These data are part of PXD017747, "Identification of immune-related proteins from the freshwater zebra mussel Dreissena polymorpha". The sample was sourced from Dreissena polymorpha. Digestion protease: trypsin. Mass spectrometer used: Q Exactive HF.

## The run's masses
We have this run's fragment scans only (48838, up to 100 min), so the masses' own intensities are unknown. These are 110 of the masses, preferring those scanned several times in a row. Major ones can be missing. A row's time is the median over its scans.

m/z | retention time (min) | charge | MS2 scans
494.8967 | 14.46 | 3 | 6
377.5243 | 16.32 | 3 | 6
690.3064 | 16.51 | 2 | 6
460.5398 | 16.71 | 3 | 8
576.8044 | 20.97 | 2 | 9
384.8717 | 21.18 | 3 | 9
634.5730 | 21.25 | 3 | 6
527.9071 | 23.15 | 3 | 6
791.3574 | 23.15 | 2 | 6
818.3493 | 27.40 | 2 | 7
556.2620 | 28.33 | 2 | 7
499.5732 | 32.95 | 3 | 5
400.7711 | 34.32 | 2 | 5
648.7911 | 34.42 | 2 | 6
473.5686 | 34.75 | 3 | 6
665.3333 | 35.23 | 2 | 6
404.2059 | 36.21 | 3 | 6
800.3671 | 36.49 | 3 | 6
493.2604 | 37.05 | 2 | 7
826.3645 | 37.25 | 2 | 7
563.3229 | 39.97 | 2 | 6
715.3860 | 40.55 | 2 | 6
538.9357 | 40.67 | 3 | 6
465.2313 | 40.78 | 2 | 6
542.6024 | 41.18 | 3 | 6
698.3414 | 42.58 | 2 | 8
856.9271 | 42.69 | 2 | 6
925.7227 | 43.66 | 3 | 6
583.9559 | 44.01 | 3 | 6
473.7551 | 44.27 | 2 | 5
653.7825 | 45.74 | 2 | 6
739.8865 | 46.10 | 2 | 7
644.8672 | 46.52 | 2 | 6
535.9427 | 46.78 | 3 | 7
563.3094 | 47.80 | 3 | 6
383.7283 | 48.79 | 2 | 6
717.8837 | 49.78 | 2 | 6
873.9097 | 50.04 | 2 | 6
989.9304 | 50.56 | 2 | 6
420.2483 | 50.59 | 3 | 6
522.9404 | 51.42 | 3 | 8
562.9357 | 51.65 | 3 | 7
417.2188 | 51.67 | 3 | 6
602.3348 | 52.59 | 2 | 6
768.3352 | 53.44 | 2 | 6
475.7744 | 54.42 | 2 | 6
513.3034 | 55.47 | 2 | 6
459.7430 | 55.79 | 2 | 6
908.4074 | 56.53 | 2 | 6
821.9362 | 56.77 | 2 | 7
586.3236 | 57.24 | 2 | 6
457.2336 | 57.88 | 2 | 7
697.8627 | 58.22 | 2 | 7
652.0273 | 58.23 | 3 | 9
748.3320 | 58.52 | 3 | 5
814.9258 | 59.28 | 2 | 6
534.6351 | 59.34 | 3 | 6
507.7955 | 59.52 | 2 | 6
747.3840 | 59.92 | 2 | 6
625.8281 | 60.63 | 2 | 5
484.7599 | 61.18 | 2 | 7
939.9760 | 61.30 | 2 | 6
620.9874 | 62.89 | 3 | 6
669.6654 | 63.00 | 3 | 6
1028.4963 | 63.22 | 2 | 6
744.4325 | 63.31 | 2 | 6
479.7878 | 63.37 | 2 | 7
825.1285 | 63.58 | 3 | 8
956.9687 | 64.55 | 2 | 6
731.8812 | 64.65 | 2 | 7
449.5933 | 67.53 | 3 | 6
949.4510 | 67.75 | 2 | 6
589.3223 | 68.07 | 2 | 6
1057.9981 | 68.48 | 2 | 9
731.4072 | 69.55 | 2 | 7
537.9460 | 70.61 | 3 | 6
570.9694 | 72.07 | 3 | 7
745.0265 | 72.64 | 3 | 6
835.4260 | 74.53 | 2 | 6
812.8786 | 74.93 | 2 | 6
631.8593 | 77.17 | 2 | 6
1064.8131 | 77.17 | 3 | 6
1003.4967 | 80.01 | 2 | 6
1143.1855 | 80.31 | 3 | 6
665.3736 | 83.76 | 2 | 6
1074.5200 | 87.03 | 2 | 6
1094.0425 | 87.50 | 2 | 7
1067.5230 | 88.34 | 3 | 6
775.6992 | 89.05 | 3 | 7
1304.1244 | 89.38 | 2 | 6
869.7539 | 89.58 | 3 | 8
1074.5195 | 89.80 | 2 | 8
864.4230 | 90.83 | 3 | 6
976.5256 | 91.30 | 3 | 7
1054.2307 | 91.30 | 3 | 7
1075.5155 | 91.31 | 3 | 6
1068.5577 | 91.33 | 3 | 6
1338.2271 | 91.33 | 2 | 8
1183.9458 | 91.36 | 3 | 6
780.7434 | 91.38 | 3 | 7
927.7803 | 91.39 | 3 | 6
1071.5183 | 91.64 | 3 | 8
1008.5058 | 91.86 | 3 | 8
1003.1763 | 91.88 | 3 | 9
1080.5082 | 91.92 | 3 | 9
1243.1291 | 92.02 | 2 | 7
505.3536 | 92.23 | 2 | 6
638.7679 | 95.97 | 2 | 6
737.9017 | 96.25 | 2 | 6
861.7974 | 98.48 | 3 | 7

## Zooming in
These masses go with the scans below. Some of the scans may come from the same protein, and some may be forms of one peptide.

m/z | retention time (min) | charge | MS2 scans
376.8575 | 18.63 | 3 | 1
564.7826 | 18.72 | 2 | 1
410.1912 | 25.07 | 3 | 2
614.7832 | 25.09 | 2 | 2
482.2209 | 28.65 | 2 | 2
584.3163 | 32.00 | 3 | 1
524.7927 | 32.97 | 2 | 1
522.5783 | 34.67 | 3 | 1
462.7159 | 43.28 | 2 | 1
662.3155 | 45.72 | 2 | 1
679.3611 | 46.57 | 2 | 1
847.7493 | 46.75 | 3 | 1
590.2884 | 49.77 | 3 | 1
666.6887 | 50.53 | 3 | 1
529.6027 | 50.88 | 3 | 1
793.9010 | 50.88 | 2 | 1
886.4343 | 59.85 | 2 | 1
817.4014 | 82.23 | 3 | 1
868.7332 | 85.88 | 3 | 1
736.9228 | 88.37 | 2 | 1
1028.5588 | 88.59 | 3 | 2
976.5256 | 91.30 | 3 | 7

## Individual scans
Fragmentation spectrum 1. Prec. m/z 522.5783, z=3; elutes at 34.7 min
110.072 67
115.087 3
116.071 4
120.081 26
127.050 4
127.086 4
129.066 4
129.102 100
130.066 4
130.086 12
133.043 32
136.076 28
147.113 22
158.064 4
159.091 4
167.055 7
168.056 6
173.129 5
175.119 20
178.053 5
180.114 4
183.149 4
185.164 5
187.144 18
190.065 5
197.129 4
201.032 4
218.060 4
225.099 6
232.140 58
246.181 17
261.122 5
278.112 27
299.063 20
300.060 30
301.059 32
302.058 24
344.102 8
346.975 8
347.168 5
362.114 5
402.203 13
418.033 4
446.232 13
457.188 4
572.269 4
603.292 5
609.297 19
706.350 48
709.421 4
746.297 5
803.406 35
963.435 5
Annotation: y1 +R at 175.119, y2 +G at 232.140, y3 +D at 347.168, y4 +V at 446.232, y5 +Y at 609.297, y6 +P at 706.350, y7 +P at 803.406, y7++ at 402.203, y8 +C[Carbamidomethyl] at 963.435, b2 +C[Carbamidomethyl]G at 218.060, b4 +GS at 362.114, b6 +LK at 603.292, b4-H2O at 344.102, b5-H2O at 457.188, b7-NH3 at 746.297, a1 at 133.043, a2 at 190.065, PPYVD internal at 572.269, imm. Y at 136.076
Sequence: C[Carbamidomethyl]GGSLKC[Carbamidomethyl]PPYVDGR, probability 99%
From: Uncharacterized protein (DPMN_027814, A0A9D4LU82)

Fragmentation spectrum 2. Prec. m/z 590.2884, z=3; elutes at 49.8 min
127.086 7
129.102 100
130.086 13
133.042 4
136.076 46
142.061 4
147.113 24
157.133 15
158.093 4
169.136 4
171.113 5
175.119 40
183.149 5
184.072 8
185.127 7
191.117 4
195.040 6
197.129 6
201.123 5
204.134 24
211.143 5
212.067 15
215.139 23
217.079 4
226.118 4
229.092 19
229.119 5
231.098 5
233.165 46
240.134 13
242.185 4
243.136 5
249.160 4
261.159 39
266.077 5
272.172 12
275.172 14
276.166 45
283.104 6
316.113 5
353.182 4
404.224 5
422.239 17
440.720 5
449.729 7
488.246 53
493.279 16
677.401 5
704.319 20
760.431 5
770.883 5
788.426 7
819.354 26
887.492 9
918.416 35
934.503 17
Annotation: y1 +K at 147.113, y2 +G at 204.134, y3 +A at 275.172, y4 +F at 422.239, y5 +A at 493.279, y7 +AL at 677.401, y10 +EGA at 934.503, y15++ at 770.883, b2 +NN at 229.092, y1-H2O at 129.102, y1-NH3 at 130.086, y9-NH3 at 788.426, b2-NH3 at 212.067, b3-NH3 at 283.104, AED internal at 316.113, imm. Y at 136.076
Sequence: NNAEDYKEGAALAFAGK, probability 99%
From: Inositol polyphosphate-related phosphatase domain-containing protein (DPMN_012934, A0A9D4N6F7)

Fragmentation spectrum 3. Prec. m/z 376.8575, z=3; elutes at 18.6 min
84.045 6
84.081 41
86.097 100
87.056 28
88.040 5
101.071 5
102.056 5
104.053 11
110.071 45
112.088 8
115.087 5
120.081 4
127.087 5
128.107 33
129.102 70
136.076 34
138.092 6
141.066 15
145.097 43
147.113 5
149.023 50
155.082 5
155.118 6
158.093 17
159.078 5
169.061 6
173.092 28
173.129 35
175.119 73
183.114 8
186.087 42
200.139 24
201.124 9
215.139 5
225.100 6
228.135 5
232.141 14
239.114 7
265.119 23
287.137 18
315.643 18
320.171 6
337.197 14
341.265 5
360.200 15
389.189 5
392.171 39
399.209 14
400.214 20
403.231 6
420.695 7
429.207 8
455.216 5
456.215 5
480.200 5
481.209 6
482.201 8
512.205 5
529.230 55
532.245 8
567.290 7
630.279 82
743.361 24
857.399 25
Annotation: y1 +R at 175.119, y2 +G at 232.141, y3 +C[Carbamidomethyl] at 392.171, y4 +H at 529.230, y4++ at 265.119, y5 +T at 630.279, y5++ at 315.643, y6 +L at 743.361, y7 +N at 857.399, y7++ at 429.207, b2 +VT at 201.124, y1-NH3 at 158.093, y4-NH3 at 512.205, y7-NH3++ at 420.695, y8-NH3++ at 456.215, b2-H2O at 183.114, b7-H2O++ at 360.200, a2 at 173.129, TA-CO internal at 145.097, TA-H2O internal at 155.082, TA internal at 173.092, AN internal at 186.087, NL-CO internal at 200.139, LT internal at 215.139, NL internal at 228.135, TH internal at 239.114, TAN internal at 287.137, imm. L/I at 86.097, imm. N at 87.056, imm. H at 110.071, imm. R-NH3 at 112.088
Sequence: VTANLTHC[Carbamidomethyl]GR, probability 99%
From: KY-like immunoglobulin-like domain-containing protein (DPMN_098173, A0A9D4LD64)

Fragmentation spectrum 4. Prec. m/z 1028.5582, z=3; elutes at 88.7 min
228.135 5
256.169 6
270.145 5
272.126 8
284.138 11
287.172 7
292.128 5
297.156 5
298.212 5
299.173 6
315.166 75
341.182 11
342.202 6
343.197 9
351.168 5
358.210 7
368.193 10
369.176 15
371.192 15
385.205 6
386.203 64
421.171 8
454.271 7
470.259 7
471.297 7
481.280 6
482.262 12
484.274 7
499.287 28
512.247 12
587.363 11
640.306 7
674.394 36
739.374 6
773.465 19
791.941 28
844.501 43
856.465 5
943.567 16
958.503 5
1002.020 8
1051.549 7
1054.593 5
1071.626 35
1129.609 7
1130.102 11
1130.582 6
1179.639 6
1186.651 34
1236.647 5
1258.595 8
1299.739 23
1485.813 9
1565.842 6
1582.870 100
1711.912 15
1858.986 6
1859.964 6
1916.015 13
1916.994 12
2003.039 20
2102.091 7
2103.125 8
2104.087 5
Annotation: y5 at 587.363, y6 +S at 674.394, y7 +V at 773.465, y8 +A at 844.501, y9 +V at 943.567, y10 +Q at 1071.626, y11 +D at 1186.651, y12 +L at 1299.739, y13 +W at 1485.813, y14 +P at 1582.870, y14++ at 791.941, y15 +E at 1711.912, y15++ at 856.465, y16 +F at 1858.986, y17 +G at 1916.015, y17++ at 958.503, y18 +S at 2003.039, y18++ at 1002.020, y19 +V at 2102.091, y19++ at 1051.549, y21++ +GV at 1129.609, y23++ +DV at 1236.647, b3 +SNL at 315.166, b4 +A at 386.203, b5 +I at 499.287, y10-NH3 at 1054.593, y14-NH3 at 1565.842, b3-H2O at 297.156, b4-H2O at 368.193, b4-NH3 at 369.176, b5-H2O at 481.280, b5-NH3 at 482.262, a3 at 287.172, a4 at 358.210, NL internal at 228.135, DVG internal at 272.126, PW internal at 284.138, SGF internal at 292.128, LAI internal at 298.212, NLA internal at 299.173, IID internal at 342.202, GVVS internal at 343.197, DVGV internal at 371.192, IDVG internal at 385.205, SGFE internal at 421.171, PWLD internal at 512.247, PWLDQ internal at 640.306, PWLDQV internal at 739.374, y21++ isotope at 1130.102
Sequence: SNLAIIDVGVVSGFEPWLDQVAVSGNLKR, probability 99%
From: Alpha-macroglobulin receptor-binding domain-containing protein (DPMN_108714, A0A9D4K9B6)

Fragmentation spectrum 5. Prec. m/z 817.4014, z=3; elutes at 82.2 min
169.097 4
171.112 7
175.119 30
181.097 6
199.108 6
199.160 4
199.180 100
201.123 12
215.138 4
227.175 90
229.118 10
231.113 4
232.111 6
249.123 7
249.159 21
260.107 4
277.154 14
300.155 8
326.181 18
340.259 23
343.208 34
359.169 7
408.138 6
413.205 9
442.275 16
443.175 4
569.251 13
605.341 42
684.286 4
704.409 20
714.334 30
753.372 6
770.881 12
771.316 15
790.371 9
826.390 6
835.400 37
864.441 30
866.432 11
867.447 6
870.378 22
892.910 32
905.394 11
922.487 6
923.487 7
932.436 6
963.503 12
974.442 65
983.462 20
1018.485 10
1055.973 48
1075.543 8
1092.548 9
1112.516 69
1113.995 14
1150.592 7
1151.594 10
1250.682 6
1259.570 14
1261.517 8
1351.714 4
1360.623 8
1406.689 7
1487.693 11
Annotation: y1 +R at 175.119, y3 +PA at 343.208, y4 +V at 442.275, y5 +Y at 605.341, y6 +V at 704.409, y7 +C[Carbamidomethyl] at 864.441, y8 +V at 963.503, y9 +E at 1092.548, y12++ +PSE[Cation:Na] at 714.334, y13++ +I at 770.881, y14++ +E at 835.400, y15++ +D at 892.910, y16++ +Y at 974.442, y17++ +Y at 1055.973, y18++ +L at 1112.516, b2 +LI at 227.175, b3 +L at 340.259, b12 at 1487.693, y3-NH3 at 326.181, y14-H2O++ at 826.390, a2 at 199.180, PA internal at 169.097, EV-CO internal at 201.123, EV internal at 229.118, VC[Carbamidomethyl]-CO internal at 232.111, LY-CO internal at 249.159, VC[Carbamidomethyl] internal at 260.107, LY internal at 277.154, YDE internal at 408.138
Sequence: LILYYDEIPSEEVC[Carbamidomethyl]VYVPAR with a sodium ion in place of a proton (+21.982 Da); the site is not settled, probability 90%
From: Alpha-macroglobulin receptor-binding domain-containing protein (DPMN_108714, A0A9D4K9B6)

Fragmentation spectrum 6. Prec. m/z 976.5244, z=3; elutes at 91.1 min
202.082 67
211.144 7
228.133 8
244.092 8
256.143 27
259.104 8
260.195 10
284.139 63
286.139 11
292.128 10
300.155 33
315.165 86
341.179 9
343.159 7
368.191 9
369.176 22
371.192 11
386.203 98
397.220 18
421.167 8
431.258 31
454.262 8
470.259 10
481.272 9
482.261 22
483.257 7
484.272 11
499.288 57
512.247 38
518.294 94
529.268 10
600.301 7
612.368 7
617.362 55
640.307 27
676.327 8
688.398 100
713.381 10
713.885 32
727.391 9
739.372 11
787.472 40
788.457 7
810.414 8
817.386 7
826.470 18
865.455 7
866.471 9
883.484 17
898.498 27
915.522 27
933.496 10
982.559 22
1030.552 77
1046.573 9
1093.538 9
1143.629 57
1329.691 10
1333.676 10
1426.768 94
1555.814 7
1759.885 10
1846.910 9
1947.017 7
Against scan 4, this peptide measures about 156.10 Da lighter. Recurring here: that scan's b3, b4 and b5. Moved by the same mass: that scan's y5 to 431.258 (y4 here), y6 to 518.294 (y5 here), y7 to 617.362 (y6 here), y8 to 688.398 (y7 here), y9 to 787.472 (y8 here).
Annotation: y2 +LK at 260.195, y4 +GN at 431.258, y5 +S at 518.294, y6 +V at 617.362, y7 +A at 688.398, y8 +V at 787.472, y9 +Q at 915.522, y10 +D at 1030.552, y11 +L at 1143.629, y12 +W at 1329.691, y13 +P at 1426.768, y13++ at 713.885, y14 +E at 1555.814, y16 +GF at 1759.885, y17 +S at 1846.910, b2 +SN at 202.082, b3 +L at 315.165, b4 +A at 386.203, b5 +I at 499.288, b6 +I at 612.368, b7 +D at 727.391, b8 +V at 826.470, b9 +G at 883.484, b10 +V at 982.559, y9-NH3 at 898.498, b4-H2O at 368.191, b4-NH3 at 369.176, b5-H2O at 481.272, b5-NH3 at 482.261, b9-NH3 at 866.471, NL internal at 228.133, DQ internal at 244.092, PW-CO internal at 256.143, SGN internal at 259.104, PW internal at 284.139, SGF internal at 292.128, DQV internal at 343.159, DVGV internal at 371.192, PWL internal at 397.220, PWLD internal at 512.247, PWLDQ internal at 640.307, PWLDQV internal at 739.372
Sequence: SNLAIIDVGVVSGFEPWLDQVAVSGNLK, probability 99%
From: Alpha-macroglobulin receptor-binding domain-containing protein (DPMN_108714, A0A9D4K9B6)

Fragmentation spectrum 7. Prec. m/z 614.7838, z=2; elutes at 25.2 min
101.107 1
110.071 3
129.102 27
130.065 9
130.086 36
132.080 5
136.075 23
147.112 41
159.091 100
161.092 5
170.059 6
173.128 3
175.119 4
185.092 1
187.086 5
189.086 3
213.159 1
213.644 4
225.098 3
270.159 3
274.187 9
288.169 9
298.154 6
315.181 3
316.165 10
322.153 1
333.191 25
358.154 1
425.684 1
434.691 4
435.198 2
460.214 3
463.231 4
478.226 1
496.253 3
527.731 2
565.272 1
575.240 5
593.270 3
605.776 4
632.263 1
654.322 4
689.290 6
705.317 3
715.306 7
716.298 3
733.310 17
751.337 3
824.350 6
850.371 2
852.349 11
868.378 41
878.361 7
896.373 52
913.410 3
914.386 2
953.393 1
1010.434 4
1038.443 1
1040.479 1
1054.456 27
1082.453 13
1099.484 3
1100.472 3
Annotation: y1 +K at 147.112, y2 +W at 333.191, y3 +Y at 496.253, y5 +GT at 654.322, y7++ +RD at 463.231, y8 +D at 1040.479, b2 +TS at 189.086, b4 +DR at 460.214, b5 +D at 575.240, b6 +G at 632.263, b7 +T at 733.310, b8 +Y at 896.373, b9 +W at 1082.453, y1-H2O at 129.102, y1-NH3 at 130.086, y2-H2O at 315.181, y2-NH3 at 316.165, y6-H2O at 751.337, b7-H2O at 715.306, b7-H2O++ at 358.154, b8-H2O at 878.361, a2 at 161.092, a7 at 705.317, a8 at 868.378, a9 at 1054.456, p-H2O++ at 605.776, imm. K at 101.107, imm. Y at 136.075, imm. W at 159.091
Sequence: TSDRDGTYWK, probability 99%
From: Alpha-macroglobulin receptor-binding domain-containing protein (DPMN_108714, A0A9D4K9B6)

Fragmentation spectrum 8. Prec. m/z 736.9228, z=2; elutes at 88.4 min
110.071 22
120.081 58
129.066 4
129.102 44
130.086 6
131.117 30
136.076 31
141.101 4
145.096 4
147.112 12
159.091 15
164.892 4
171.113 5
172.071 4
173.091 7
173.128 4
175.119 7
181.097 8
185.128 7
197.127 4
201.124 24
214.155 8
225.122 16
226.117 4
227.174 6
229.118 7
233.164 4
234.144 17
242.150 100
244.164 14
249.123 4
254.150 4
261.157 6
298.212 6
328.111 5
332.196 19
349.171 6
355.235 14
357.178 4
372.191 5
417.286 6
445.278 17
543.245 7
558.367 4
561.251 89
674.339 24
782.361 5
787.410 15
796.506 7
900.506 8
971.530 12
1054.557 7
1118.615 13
Annotation: y1 +K at 147.112, y2 +S at 234.144, y3 +D at 349.171, y5 +PD at 561.251, y6 +L at 674.339, y7 +L at 787.410, y8 +L at 900.506, y9 +A at 971.530, y10 +F at 1118.615, b2 +LQ at 242.150, b3 +I at 355.235, y1-H2O at 129.102, y1-NH3 at 130.086, y5-H2O at 543.245, b2-NH3 at 225.122, a2 at 214.155, AL internal at 185.128, LL internal at 227.174, IF-CO internal at 233.164, IF internal at 261.157, ALL internal at 298.212, PDD internal at 328.111, IFA internal at 332.196, IFAL internal at 445.278, imm. F at 120.081
Sequence: LQIFALLLPDDSK, probability 99%
From: KY-like immunoglobulin-like domain-containing protein (DPMN_098173, A0A9D4LD64)

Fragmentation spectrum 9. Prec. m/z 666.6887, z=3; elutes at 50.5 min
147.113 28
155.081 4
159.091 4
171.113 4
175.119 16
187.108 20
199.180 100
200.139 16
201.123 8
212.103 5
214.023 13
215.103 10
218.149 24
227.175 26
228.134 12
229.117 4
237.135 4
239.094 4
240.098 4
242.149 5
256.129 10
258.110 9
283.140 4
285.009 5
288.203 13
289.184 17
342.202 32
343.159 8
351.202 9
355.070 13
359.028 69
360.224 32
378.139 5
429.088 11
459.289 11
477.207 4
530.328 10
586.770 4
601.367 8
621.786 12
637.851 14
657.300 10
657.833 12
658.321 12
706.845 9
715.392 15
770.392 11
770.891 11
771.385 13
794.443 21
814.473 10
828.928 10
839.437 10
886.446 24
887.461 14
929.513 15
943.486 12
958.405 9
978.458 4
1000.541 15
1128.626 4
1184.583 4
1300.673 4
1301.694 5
Annotation: y1 +K at 147.113, y2 +A at 218.149, y3 +A at 289.184, y4 +A at 360.224, y5 +V at 459.289, y6 +A at 530.328, y7 +A at 601.367, y9 +VN at 814.473, y10 +D at 929.513, y11 +A at 1000.541, y12 +K at 1128.626, y14 +GD at 1300.673, y17++ +VQE at 828.928, y18++ +D at 886.446, b2 +II at 227.175, b3 +D at 342.202, b11 at 1184.583, b15++ at 770.392, y2-H2O at 200.139, y2-NH3 at 201.123, y15-NH3++ at 706.845, y16-NH3++ at 770.891, a2 at 199.180, AV internal at 171.113, DV-CO internal at 187.108, DV internal at 215.103, VQ internal at 228.134, ID internal at 229.117, QE-H2O internal at 240.098, AAV internal at 242.149, QE internal at 258.110, DVQ internal at 343.159
Sequence: IIDVQEGDKADVNAAVAAAK, probability 99%
From: Omega-crystallin (DPMN_103498, A0A9D4K2E0)

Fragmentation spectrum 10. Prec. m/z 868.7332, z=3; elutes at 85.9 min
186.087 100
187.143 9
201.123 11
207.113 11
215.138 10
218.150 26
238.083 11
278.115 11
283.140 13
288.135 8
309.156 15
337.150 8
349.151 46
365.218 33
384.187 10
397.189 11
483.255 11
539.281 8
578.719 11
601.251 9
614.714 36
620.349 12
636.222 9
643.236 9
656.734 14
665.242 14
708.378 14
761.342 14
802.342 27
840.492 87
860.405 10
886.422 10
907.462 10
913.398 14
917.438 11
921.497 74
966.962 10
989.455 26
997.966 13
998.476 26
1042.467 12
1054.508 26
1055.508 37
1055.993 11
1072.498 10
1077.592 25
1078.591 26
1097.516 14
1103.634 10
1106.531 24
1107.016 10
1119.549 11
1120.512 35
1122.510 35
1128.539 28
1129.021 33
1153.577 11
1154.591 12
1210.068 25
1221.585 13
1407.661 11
Annotation: y2 +AK at 218.150, y3 +F at 365.218, y10 at 1077.592, y18++ at 997.966, y21++ +GGF at 1128.539, y22++ +Y at 1210.068, b2 +NA at 186.087, b3 +Y at 349.151, y2-NH3 at 201.123, y18-NH3++ at 989.455, YGG internal at 278.115, y18++ isotope at 998.476, y10 isotope at 1078.591
Sequence: NAYGGFYSSQDTVVGLQALTEFAK, carrying a calcium ion in place of two protons (+37.947 Da) at an undetermined site, probability 40%
From: Alpha-macroglobulin receptor-binding domain-containing protein (DPMN_108714, A0A9D4K9B6), if the peptide is right

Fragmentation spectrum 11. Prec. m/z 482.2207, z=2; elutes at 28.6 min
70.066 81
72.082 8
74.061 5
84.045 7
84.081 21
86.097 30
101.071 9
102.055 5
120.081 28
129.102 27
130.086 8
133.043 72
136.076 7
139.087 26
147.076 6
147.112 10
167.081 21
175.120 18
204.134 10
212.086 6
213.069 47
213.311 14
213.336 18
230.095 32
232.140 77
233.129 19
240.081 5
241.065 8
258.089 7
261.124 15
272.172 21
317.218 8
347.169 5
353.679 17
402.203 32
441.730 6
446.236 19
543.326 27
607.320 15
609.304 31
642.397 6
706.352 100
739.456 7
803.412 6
Relative to scan 1, this peptide measures about 602.29 Da lighter. Recurring here: scan 1's y1, y2, y3, y4, y5, y6, y7 and y7++.
Annotation: y1 +R at 175.120, y2 +G at 232.140, y3 +D at 347.169, y4 +V at 446.236, y5 +Y at 609.304, y6 +P at 706.352, y6++ at 353.679, y7 +P at 803.412, y7++ at 402.203, b2 +C[Carbamidomethyl]P at 258.089, b2-H2O at 240.081, a1 at 133.043, a2 at 230.095, PY-CO internal at 233.129, PY internal at 261.124, imm. P at 70.066, imm. V at 72.082, imm. Y at 136.076
Sequence: C[Carbamidomethyl]PPYVDGR, probability 99%
From: Uncharacterized protein (DPMN_027814, A0A9D4LU82)

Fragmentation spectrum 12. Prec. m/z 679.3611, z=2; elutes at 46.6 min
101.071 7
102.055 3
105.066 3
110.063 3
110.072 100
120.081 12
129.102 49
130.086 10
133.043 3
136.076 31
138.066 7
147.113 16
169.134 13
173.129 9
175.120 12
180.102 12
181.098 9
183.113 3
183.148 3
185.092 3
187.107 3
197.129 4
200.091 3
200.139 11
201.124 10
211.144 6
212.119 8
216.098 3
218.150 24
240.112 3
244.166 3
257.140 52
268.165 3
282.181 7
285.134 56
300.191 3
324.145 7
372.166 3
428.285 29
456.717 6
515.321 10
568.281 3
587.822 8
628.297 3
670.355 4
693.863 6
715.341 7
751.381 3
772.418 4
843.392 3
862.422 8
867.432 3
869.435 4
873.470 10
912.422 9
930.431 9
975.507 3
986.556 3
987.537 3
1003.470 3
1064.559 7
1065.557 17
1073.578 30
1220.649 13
Annotation: y1 +K at 147.113, y2 +A at 218.150, y4 +PL at 428.285, y5 +S at 515.321, y7 +EQ at 772.418, y8 +T at 873.470, y9 +L at 986.556, y10 +S at 1073.578, y11 +F at 1220.649, b2 +HF at 285.134, b3 +S at 372.166, b6 +LTE at 715.341, b7 +Q at 843.392, b8 +S at 930.431, y1-H2O at 129.102, y1-NH3 at 130.086, y2-H2O at 200.139, y2-NH3 at 201.124, b5-H2O at 568.281, b8-H2O at 912.422, b8-H2O++ at 456.717, a2 at 257.140, p-H2O++ at 670.355, PL-CO internal at 183.148, SP internal at 185.092, PL internal at 211.144, QS internal at 216.098, PLA internal at 282.181, imm. Q at 101.071, imm. E at 102.055, imm. H at 110.072, imm. F at 120.081
Sequence: HFSLTEQSPLAK, probability 99%
From: Homogentisate 1,2-dioxygenase C-terminal domain-containing protein (DPMN_052067, A0A9D4CJ10)

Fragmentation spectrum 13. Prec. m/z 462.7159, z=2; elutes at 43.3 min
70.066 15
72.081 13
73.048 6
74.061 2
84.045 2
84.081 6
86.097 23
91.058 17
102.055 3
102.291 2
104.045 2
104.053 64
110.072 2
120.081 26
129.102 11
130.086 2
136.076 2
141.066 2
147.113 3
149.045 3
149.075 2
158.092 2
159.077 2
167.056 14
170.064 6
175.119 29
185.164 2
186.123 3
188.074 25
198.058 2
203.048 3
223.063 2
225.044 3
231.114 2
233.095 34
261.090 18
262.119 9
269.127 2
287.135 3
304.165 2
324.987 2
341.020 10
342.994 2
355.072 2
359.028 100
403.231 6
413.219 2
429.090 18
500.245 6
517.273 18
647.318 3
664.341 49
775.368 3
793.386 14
Annotation: y1 +R at 175.119, y2 +E at 304.165, y3 +V at 403.231, y4 +N at 517.273, y5 +F at 664.341, y6 +E at 793.386, b2 +ME at 261.090, y1-NH3 at 158.092, y2-NH3 at 287.135, y4-NH3 at 500.245, y5-NH3 at 647.318, y6-H2O at 775.368, a2 at 233.095, FN internal at 262.119, imm. V at 72.081, imm. E-H2O at 84.045, imm. E at 102.055, imm. M at 104.053, imm. F at 120.081
Sequence: MEFNVER, probability 99%
From: Short-chain collagen C4-like (DPMN_034599, A0A9D4M7T8)

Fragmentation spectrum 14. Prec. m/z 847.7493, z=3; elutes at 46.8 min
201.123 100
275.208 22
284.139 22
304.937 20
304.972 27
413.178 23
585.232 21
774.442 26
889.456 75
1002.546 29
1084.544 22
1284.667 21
Annotation: y2 +KK at 275.208, y6 at 774.442, y7 +D at 889.456, y8 +I at 1002.546, y11 +GPQ at 1284.667, y18++ at 1084.544, b2 +TV at 201.123, PW internal at 284.139
Sequence: TVGDPWEKNDNGPQIDEEQLKK with an M+1 precursor, probability 85%
From: Omega-crystallin (DPMN_103498, A0A9D4K2E0)

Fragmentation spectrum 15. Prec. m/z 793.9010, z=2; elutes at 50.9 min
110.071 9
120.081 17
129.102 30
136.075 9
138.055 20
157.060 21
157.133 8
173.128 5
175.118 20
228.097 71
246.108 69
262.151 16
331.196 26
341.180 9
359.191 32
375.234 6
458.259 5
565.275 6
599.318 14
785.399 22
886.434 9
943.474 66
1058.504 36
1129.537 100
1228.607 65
Annotation: y1 +R at 175.118, y2 +S at 262.151, y3 +L at 375.234, y5 +SH at 599.318, y6 +W at 785.399, y8 +GT at 943.474, y9 +D at 1058.504, y10 +A at 1129.537, y10++ at 565.275, y11 +V at 1228.607, b3 +SSA at 246.108, b4 +I at 359.191, b5 +V at 458.259, b2-H2O at 157.060, b3-H2O at 228.097, b4-H2O at 341.180, a4 at 331.196, imm. H at 110.071
Sequence: SSAIVADGTWSHLSR, probability 99%
From: KY-like immunoglobulin-like domain-containing protein (DPMN_098173, A0A9D4LD64)

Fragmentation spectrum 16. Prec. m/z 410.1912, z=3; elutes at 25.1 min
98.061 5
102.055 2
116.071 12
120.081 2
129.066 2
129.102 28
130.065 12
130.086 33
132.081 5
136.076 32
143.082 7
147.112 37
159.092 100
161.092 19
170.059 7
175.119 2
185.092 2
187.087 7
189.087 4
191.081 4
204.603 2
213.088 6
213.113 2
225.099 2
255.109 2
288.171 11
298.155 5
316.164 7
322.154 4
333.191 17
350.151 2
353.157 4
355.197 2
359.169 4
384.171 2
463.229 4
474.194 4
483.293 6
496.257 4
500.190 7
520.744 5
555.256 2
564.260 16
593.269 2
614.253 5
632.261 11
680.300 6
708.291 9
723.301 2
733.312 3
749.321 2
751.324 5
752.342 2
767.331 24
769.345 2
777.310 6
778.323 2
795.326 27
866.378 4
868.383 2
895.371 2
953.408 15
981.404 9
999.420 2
Same neutral mass as scan 7, at another charge and at about the same time. The peaks in common include scan 7's b2, b6, b7, y1, y2, y3 and y7++.
Annotation: y1 +K at 147.112, y2 +W at 333.191, y3 +Y at 496.257, y6 +DGT at 769.345, y7++ +R at 463.229, y8++ +D at 520.744, y9++ +S at 564.260, b2 +TS at 189.087, b6 at 632.261, b7 +T at 733.312, y1-H2O at 129.102, y1-NH3 at 130.086, y2-NH3 at 316.164, y9-H2O++ at 555.256, b6-H2O at 614.253, a2 at 161.092, YW-CO internal at 322.154, YW internal at 350.151, SDR internal at 359.169, SDRD internal at 474.194, imm. Y at 136.076, imm. W at 159.092
Sequence: TSDRDGTYWK, probability 99%
From: Alpha-macroglobulin receptor-binding domain-containing protein (DPMN_108714, A0A9D4K9B6)

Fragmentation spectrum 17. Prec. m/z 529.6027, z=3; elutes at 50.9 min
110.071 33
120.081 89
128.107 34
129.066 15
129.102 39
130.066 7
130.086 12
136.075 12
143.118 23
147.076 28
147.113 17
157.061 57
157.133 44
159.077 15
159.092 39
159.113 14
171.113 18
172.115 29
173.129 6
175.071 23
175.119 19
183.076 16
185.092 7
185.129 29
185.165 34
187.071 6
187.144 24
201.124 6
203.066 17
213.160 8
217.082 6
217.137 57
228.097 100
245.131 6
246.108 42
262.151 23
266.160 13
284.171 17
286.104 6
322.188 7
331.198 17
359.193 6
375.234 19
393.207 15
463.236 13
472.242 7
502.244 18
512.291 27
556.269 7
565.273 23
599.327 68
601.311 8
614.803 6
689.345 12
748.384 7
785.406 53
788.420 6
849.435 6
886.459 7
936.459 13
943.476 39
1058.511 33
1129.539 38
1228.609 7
Same neutral mass as scan 15, at another charge and at about the same time. The peaks in common include that scan's y3, y5, y6, y8, y9, y10, y10++ and y11.
Annotation: y1 +R at 175.119, y2 +S at 262.151, y3 +L at 375.234, y4 +H at 512.291, y5 +S at 599.327, y6 +W at 785.406, y6++ at 393.207, y7 +T at 886.459, y8 +G at 943.476, y8++ at 472.242, y9 +D at 1058.511, y10 +A at 1129.539, y10++ at 565.273, y11 +V at 1228.609, y11++ at 614.803, b2 +SS at 175.071, b3 +A at 246.108, b4 +I at 359.193, y8-H2O++ at 463.236, y10-H2O++ at 556.269, b2-H2O at 157.061, b3-H2O at 228.097, a2 at 147.076, a4 at 331.198, VA-CO internal at 143.118, AI-CO internal at 157.133, SA internal at 159.077, VA internal at 171.113, LS-CO internal at 173.129, AI internal at 185.129, IV-CO internal at 185.165, AD internal at 187.071, LS internal at 201.124, IV internal at 213.160, imm. H at 110.071, imm. W at 159.092
Sequence: SSAIVADGTWSHLSR, probability 99%
From: KY-like immunoglobulin-like domain-containing protein (DPMN_098173, A0A9D4LD64)

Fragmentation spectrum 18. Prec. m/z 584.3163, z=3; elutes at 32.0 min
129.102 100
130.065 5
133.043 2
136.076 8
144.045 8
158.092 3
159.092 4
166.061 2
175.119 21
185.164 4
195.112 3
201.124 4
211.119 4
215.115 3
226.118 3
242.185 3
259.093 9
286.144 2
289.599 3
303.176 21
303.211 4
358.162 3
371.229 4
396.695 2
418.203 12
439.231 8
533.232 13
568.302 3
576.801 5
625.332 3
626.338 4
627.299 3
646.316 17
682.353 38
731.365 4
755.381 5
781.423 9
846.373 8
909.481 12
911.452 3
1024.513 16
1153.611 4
Annotation: y1 +R at 175.119, y3 +YT at 439.231, y5 +SV at 625.332, y6 +G at 682.353, y7 +V at 781.423, y8 +Q at 909.481, y9 +D at 1024.513, y10++ +K at 576.801, y11++ +V at 626.338, y13++ +EE at 755.381, b2 +LK at 242.185, b3 +E at 371.229, y1-NH3 at 158.092, EEV internal at 358.162, imm. Y at 136.076
Sequence: LKEEVKDQVGSVYTR, probability 99%
From: Short-chain collagen C4-like (DPMN_034599, A0A9D4M7T8)

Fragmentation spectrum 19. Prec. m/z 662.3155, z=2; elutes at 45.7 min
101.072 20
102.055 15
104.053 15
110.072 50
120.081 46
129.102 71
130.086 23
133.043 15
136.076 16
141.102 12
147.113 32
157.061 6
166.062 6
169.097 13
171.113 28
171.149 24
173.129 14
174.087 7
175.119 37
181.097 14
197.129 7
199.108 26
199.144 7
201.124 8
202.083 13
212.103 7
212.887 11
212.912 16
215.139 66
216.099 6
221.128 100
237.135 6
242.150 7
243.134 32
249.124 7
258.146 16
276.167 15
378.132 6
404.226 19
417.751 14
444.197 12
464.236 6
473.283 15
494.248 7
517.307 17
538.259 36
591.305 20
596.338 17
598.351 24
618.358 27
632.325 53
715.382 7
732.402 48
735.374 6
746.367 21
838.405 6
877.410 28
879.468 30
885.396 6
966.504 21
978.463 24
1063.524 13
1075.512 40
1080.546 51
Annotation: y1 +K at 147.113, y4 +TSE at 464.236, y6 +PA at 632.325, y7 +N at 746.367, y8 +M at 877.410, y9 +T at 978.463, y10 +P at 1075.512, y10++ at 538.259, b2 +TF at 249.124, y1-H2O at 129.102, y1-NH3 at 130.086, y2-H2O at 258.146, a2 at 221.128, imm. E at 102.055, imm. M at 104.053, imm. F at 120.081
Sequence: TFPTMNPATSEK, probability 99%
From: Omega-crystallin (DPMN_103498, A0A9D4K2E0)
Another precursor seems to contribute: LENSFNTLQTR (2+), giving y1 at 175.119, b2 at 243.134, y2 at 276.167, y3 at 404.226, y4 at 517.307, y5 at 618.358, y6 at 732.402, y7 at 879.468, y8 at 966.504, y9 at 1080.546

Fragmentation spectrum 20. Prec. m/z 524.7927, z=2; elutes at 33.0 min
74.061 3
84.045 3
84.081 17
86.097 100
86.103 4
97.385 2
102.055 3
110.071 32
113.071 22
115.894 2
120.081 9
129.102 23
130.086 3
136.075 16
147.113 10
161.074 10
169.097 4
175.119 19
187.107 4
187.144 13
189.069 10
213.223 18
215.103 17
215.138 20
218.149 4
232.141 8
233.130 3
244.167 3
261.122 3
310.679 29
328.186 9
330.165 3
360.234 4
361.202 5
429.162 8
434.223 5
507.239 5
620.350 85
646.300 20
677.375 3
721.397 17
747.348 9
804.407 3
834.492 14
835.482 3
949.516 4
Annotation: y1 +R at 175.119, y2 +G at 232.141, y3 +K at 360.234, y5 +PY at 620.350, y5++ at 310.679, y6 +T at 721.397, y6++ at 361.202, y7 +L at 834.492, y8 +D at 949.516, b2 +VD at 215.103, b3 +L at 328.186, a2 at 187.107, LT-CO internal at 187.144, LT internal at 215.138, PY-CO internal at 233.130, PY internal at 261.122, DLT internal at 330.165, imm. T at 74.061, imm. K-NH3 at 84.081, imm. L/I at 86.097, imm. Y at 136.075
Sequence: VDLTPYKGR, probability 99%
From: KY-like immunoglobulin-like domain-containing protein (DPMN_098173, A0A9D4LD64)

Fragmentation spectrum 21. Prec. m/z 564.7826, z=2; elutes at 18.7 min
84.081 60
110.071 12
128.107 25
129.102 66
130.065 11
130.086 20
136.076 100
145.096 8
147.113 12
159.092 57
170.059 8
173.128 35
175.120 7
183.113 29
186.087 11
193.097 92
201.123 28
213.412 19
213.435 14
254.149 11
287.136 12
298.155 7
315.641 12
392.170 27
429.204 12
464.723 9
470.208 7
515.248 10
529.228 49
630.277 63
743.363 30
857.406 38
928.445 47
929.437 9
The same neutral mass as scan 3, at another charge and at about the same time. The peaks in common include that scan's y1, y3, y4, y5, y5++, y6, y7 and y7++.
Annotation: y1 +R at 175.120, y3 +C[Carbamidomethyl]G at 392.170, y4 +H at 529.228, y5 +T at 630.277, y5++ at 315.641, y6 +L at 743.363, y7 +N at 857.406, y7++ at 429.204, y8 +A at 928.445, y8++ at 464.723, y9++ +T at 515.248, b2 +VT at 201.123, b2-H2O at 183.113, b3-H2O at 254.149, a2 at 173.128, AN internal at 186.087, TAN internal at 287.136, imm. H at 110.071
Sequence: VTANLTHC[Carbamidomethyl]GR, probability 99%
From: KY-like immunoglobulin-like domain-containing protein (DPMN_098173, A0A9D4LD64)

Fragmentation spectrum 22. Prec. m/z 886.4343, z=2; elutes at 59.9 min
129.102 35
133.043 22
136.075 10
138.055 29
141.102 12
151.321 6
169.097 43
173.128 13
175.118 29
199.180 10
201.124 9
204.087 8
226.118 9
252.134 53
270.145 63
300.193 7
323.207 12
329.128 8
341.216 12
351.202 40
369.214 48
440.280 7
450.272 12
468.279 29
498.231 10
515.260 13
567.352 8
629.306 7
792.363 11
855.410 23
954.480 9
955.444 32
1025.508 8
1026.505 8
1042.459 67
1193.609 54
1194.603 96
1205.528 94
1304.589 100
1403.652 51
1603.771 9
Annotation: y1 +R at 175.118, y4 +PNE at 515.260, y5 +N at 629.306, y6 +Y at 792.363, y7 +Y at 955.444, y8 +S at 1042.459, y9 +Y at 1205.528, y10 +V at 1304.589, y11 +V at 1403.652, y13 +TV at 1603.771, b2 +PA at 169.097, b3 +T at 270.145, b4 +V at 369.214, b5 +V at 468.279, b6 +V at 567.352, y4-NH3 at 498.231, b3-H2O at 252.134, b4-H2O at 351.202, b5-H2O at 450.272, a2 at 141.102, a4 at 341.216, TV-CO internal at 173.128, TV internal at 201.124, TVV internal at 300.193, imm. Y at 136.075
Sequence: PATVVVYSYYNPNER, probability 99%
From: Alpha-macroglobulin receptor-binding domain-containing protein (DPMN_108714, A0A9D4K9B6)

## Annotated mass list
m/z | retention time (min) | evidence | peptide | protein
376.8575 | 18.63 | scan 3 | VTANLTHC[Carbamidomethyl]GR | KY-like immunoglobulin-like domain-containing protein (A0A9D4LD64)
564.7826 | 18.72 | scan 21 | VTANLTHC[Carbamidomethyl]GR | KY-like immunoglobulin-like domain-containing protein (A0A9D4LD64)
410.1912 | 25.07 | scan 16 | TSDRDGTYWK | Alpha-macroglobulin receptor-binding domain-containing protein (A0A9D4K9B6)
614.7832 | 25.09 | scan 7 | TSDRDGTYWK | Alpha-macroglobulin receptor-binding domain-containing protein (A0A9D4K9B6)
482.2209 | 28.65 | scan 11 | C[Carbamidomethyl]PPYVDGR | Uncharacterized protein (A0A9D4LU82)
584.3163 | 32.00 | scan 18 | LKEEVKDQVGSVYTR | Short-chain collagen C4-like (A0A9D4M7T8)
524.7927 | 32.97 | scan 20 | VDLTPYKGR | KY-like immunoglobulin-like domain-containing protein (A0A9D4LD64)
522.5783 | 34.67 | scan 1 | C[Carbamidomethyl]GGSLKC[Carbamidomethyl]PPYVDGR | Uncharacterized protein (A0A9D4LU82)
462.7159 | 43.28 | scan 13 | MEFNVER | Short-chain collagen C4-like (A0A9D4M7T8)
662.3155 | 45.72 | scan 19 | TFPTMNPATSEK | Omega-crystallin (A0A9D4K2E0)
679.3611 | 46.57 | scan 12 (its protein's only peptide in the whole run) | HFSLTEQSPLAK | Homogentisate 1,2-dioxygenase C-terminal domain-containing protein (A0A9D4CJ10) (rests on one peptide)
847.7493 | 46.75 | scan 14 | TVGDPWEKNDNGPQIDEEQLKK with an M+1 precursor | Omega-crystallin (A0A9D4K2E0)
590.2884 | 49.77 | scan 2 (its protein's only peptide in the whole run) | NNAEDYKEGAALAFAGK | Inositol polyphosphate-related phosphatase domain-containing protein (A0A9D4N6F7) (rests on one peptide)
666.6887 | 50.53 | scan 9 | IIDVQEGDKADVNAAVAAAK | Omega-crystallin (A0A9D4K2E0)
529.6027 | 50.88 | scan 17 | SSAIVADGTWSHLSR | KY-like immunoglobulin-like domain-containing protein (A0A9D4LD64)
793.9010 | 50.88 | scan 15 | SSAIVADGTWSHLSR | KY-like immunoglobulin-like domain-containing protein (A0A9D4LD64)
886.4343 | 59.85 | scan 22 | PATVVVYSYYNPNER | Alpha-macroglobulin receptor-binding domain-containing protein (A0A9D4K9B6)
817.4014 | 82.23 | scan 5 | LILYYDEIPSEEVC[Carbamidomethyl]VYVPAR + a sodium ion in place of a proton (+21.982 Da) (site open) | Alpha-macroglobulin receptor-binding domain-containing protein (A0A9D4K9B6)
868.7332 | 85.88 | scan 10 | NAYGGFYSSQDTVVGLQALTEFAK with a calcium ion in place of two protons (+37.947 Da); the site is not settled (only a guess) | Alpha-macroglobulin receptor-binding domain-containing protein (A0A9D4K9B6), if the peptide is right
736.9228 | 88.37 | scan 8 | LQIFALLLPDDSK | KY-like immunoglobulin-like domain-containing protein (A0A9D4LD64)
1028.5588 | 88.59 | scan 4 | SNLAIIDVGVVSGFEPWLDQVAVSGNLKR | Alpha-macroglobulin receptor-binding domain-containing protein (A0A9D4K9B6)
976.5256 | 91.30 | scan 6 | SNLAIIDVGVVSGFEPWLDQVAVSGNLK | Alpha-macroglobulin receptor-binding domain-containing protein (A0A9D4K9B6)

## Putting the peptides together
- Scans 1 and 11: 2 peptides of Uncharacterized protein (DPMN_027814, A0A9D4LU82). These scans cover residues 62-75 of its 84 residues.
- Scans 3, 8, 15, 17, 20 and 21: 4 peptides of KY-like immunoglobulin-like domain-containing protein (DPMN_098173, A0A9D4LD64). These scans cover residues 52-61, 92-104, 165-179 and 189-197 of its 221 residues.
- Scans 4, 5, 6, 7, 16 and 22: 5 peptides of Alpha-macroglobulin receptor-binding domain-containing protein (DPMN_108714, A0A9D4K9B6). These scans cover residues 36-45, 215-243, 251-270 and 280-294 of its 332 residues. Scan 10 may belong here too.
- Scans 9, 14 and 19: 3 peptides of Omega-crystallin (DPMN_103498, A0A9D4K2E0). These scans cover residues 34-65 and 327-348 of its 496 residues.
- Scans 13 and 18: 2 peptides of Short-chain collagen C4-like (DPMN_034599, A0A9D4M7T8). These scans cover residues 44-50 and 71-85 of its 258 residues.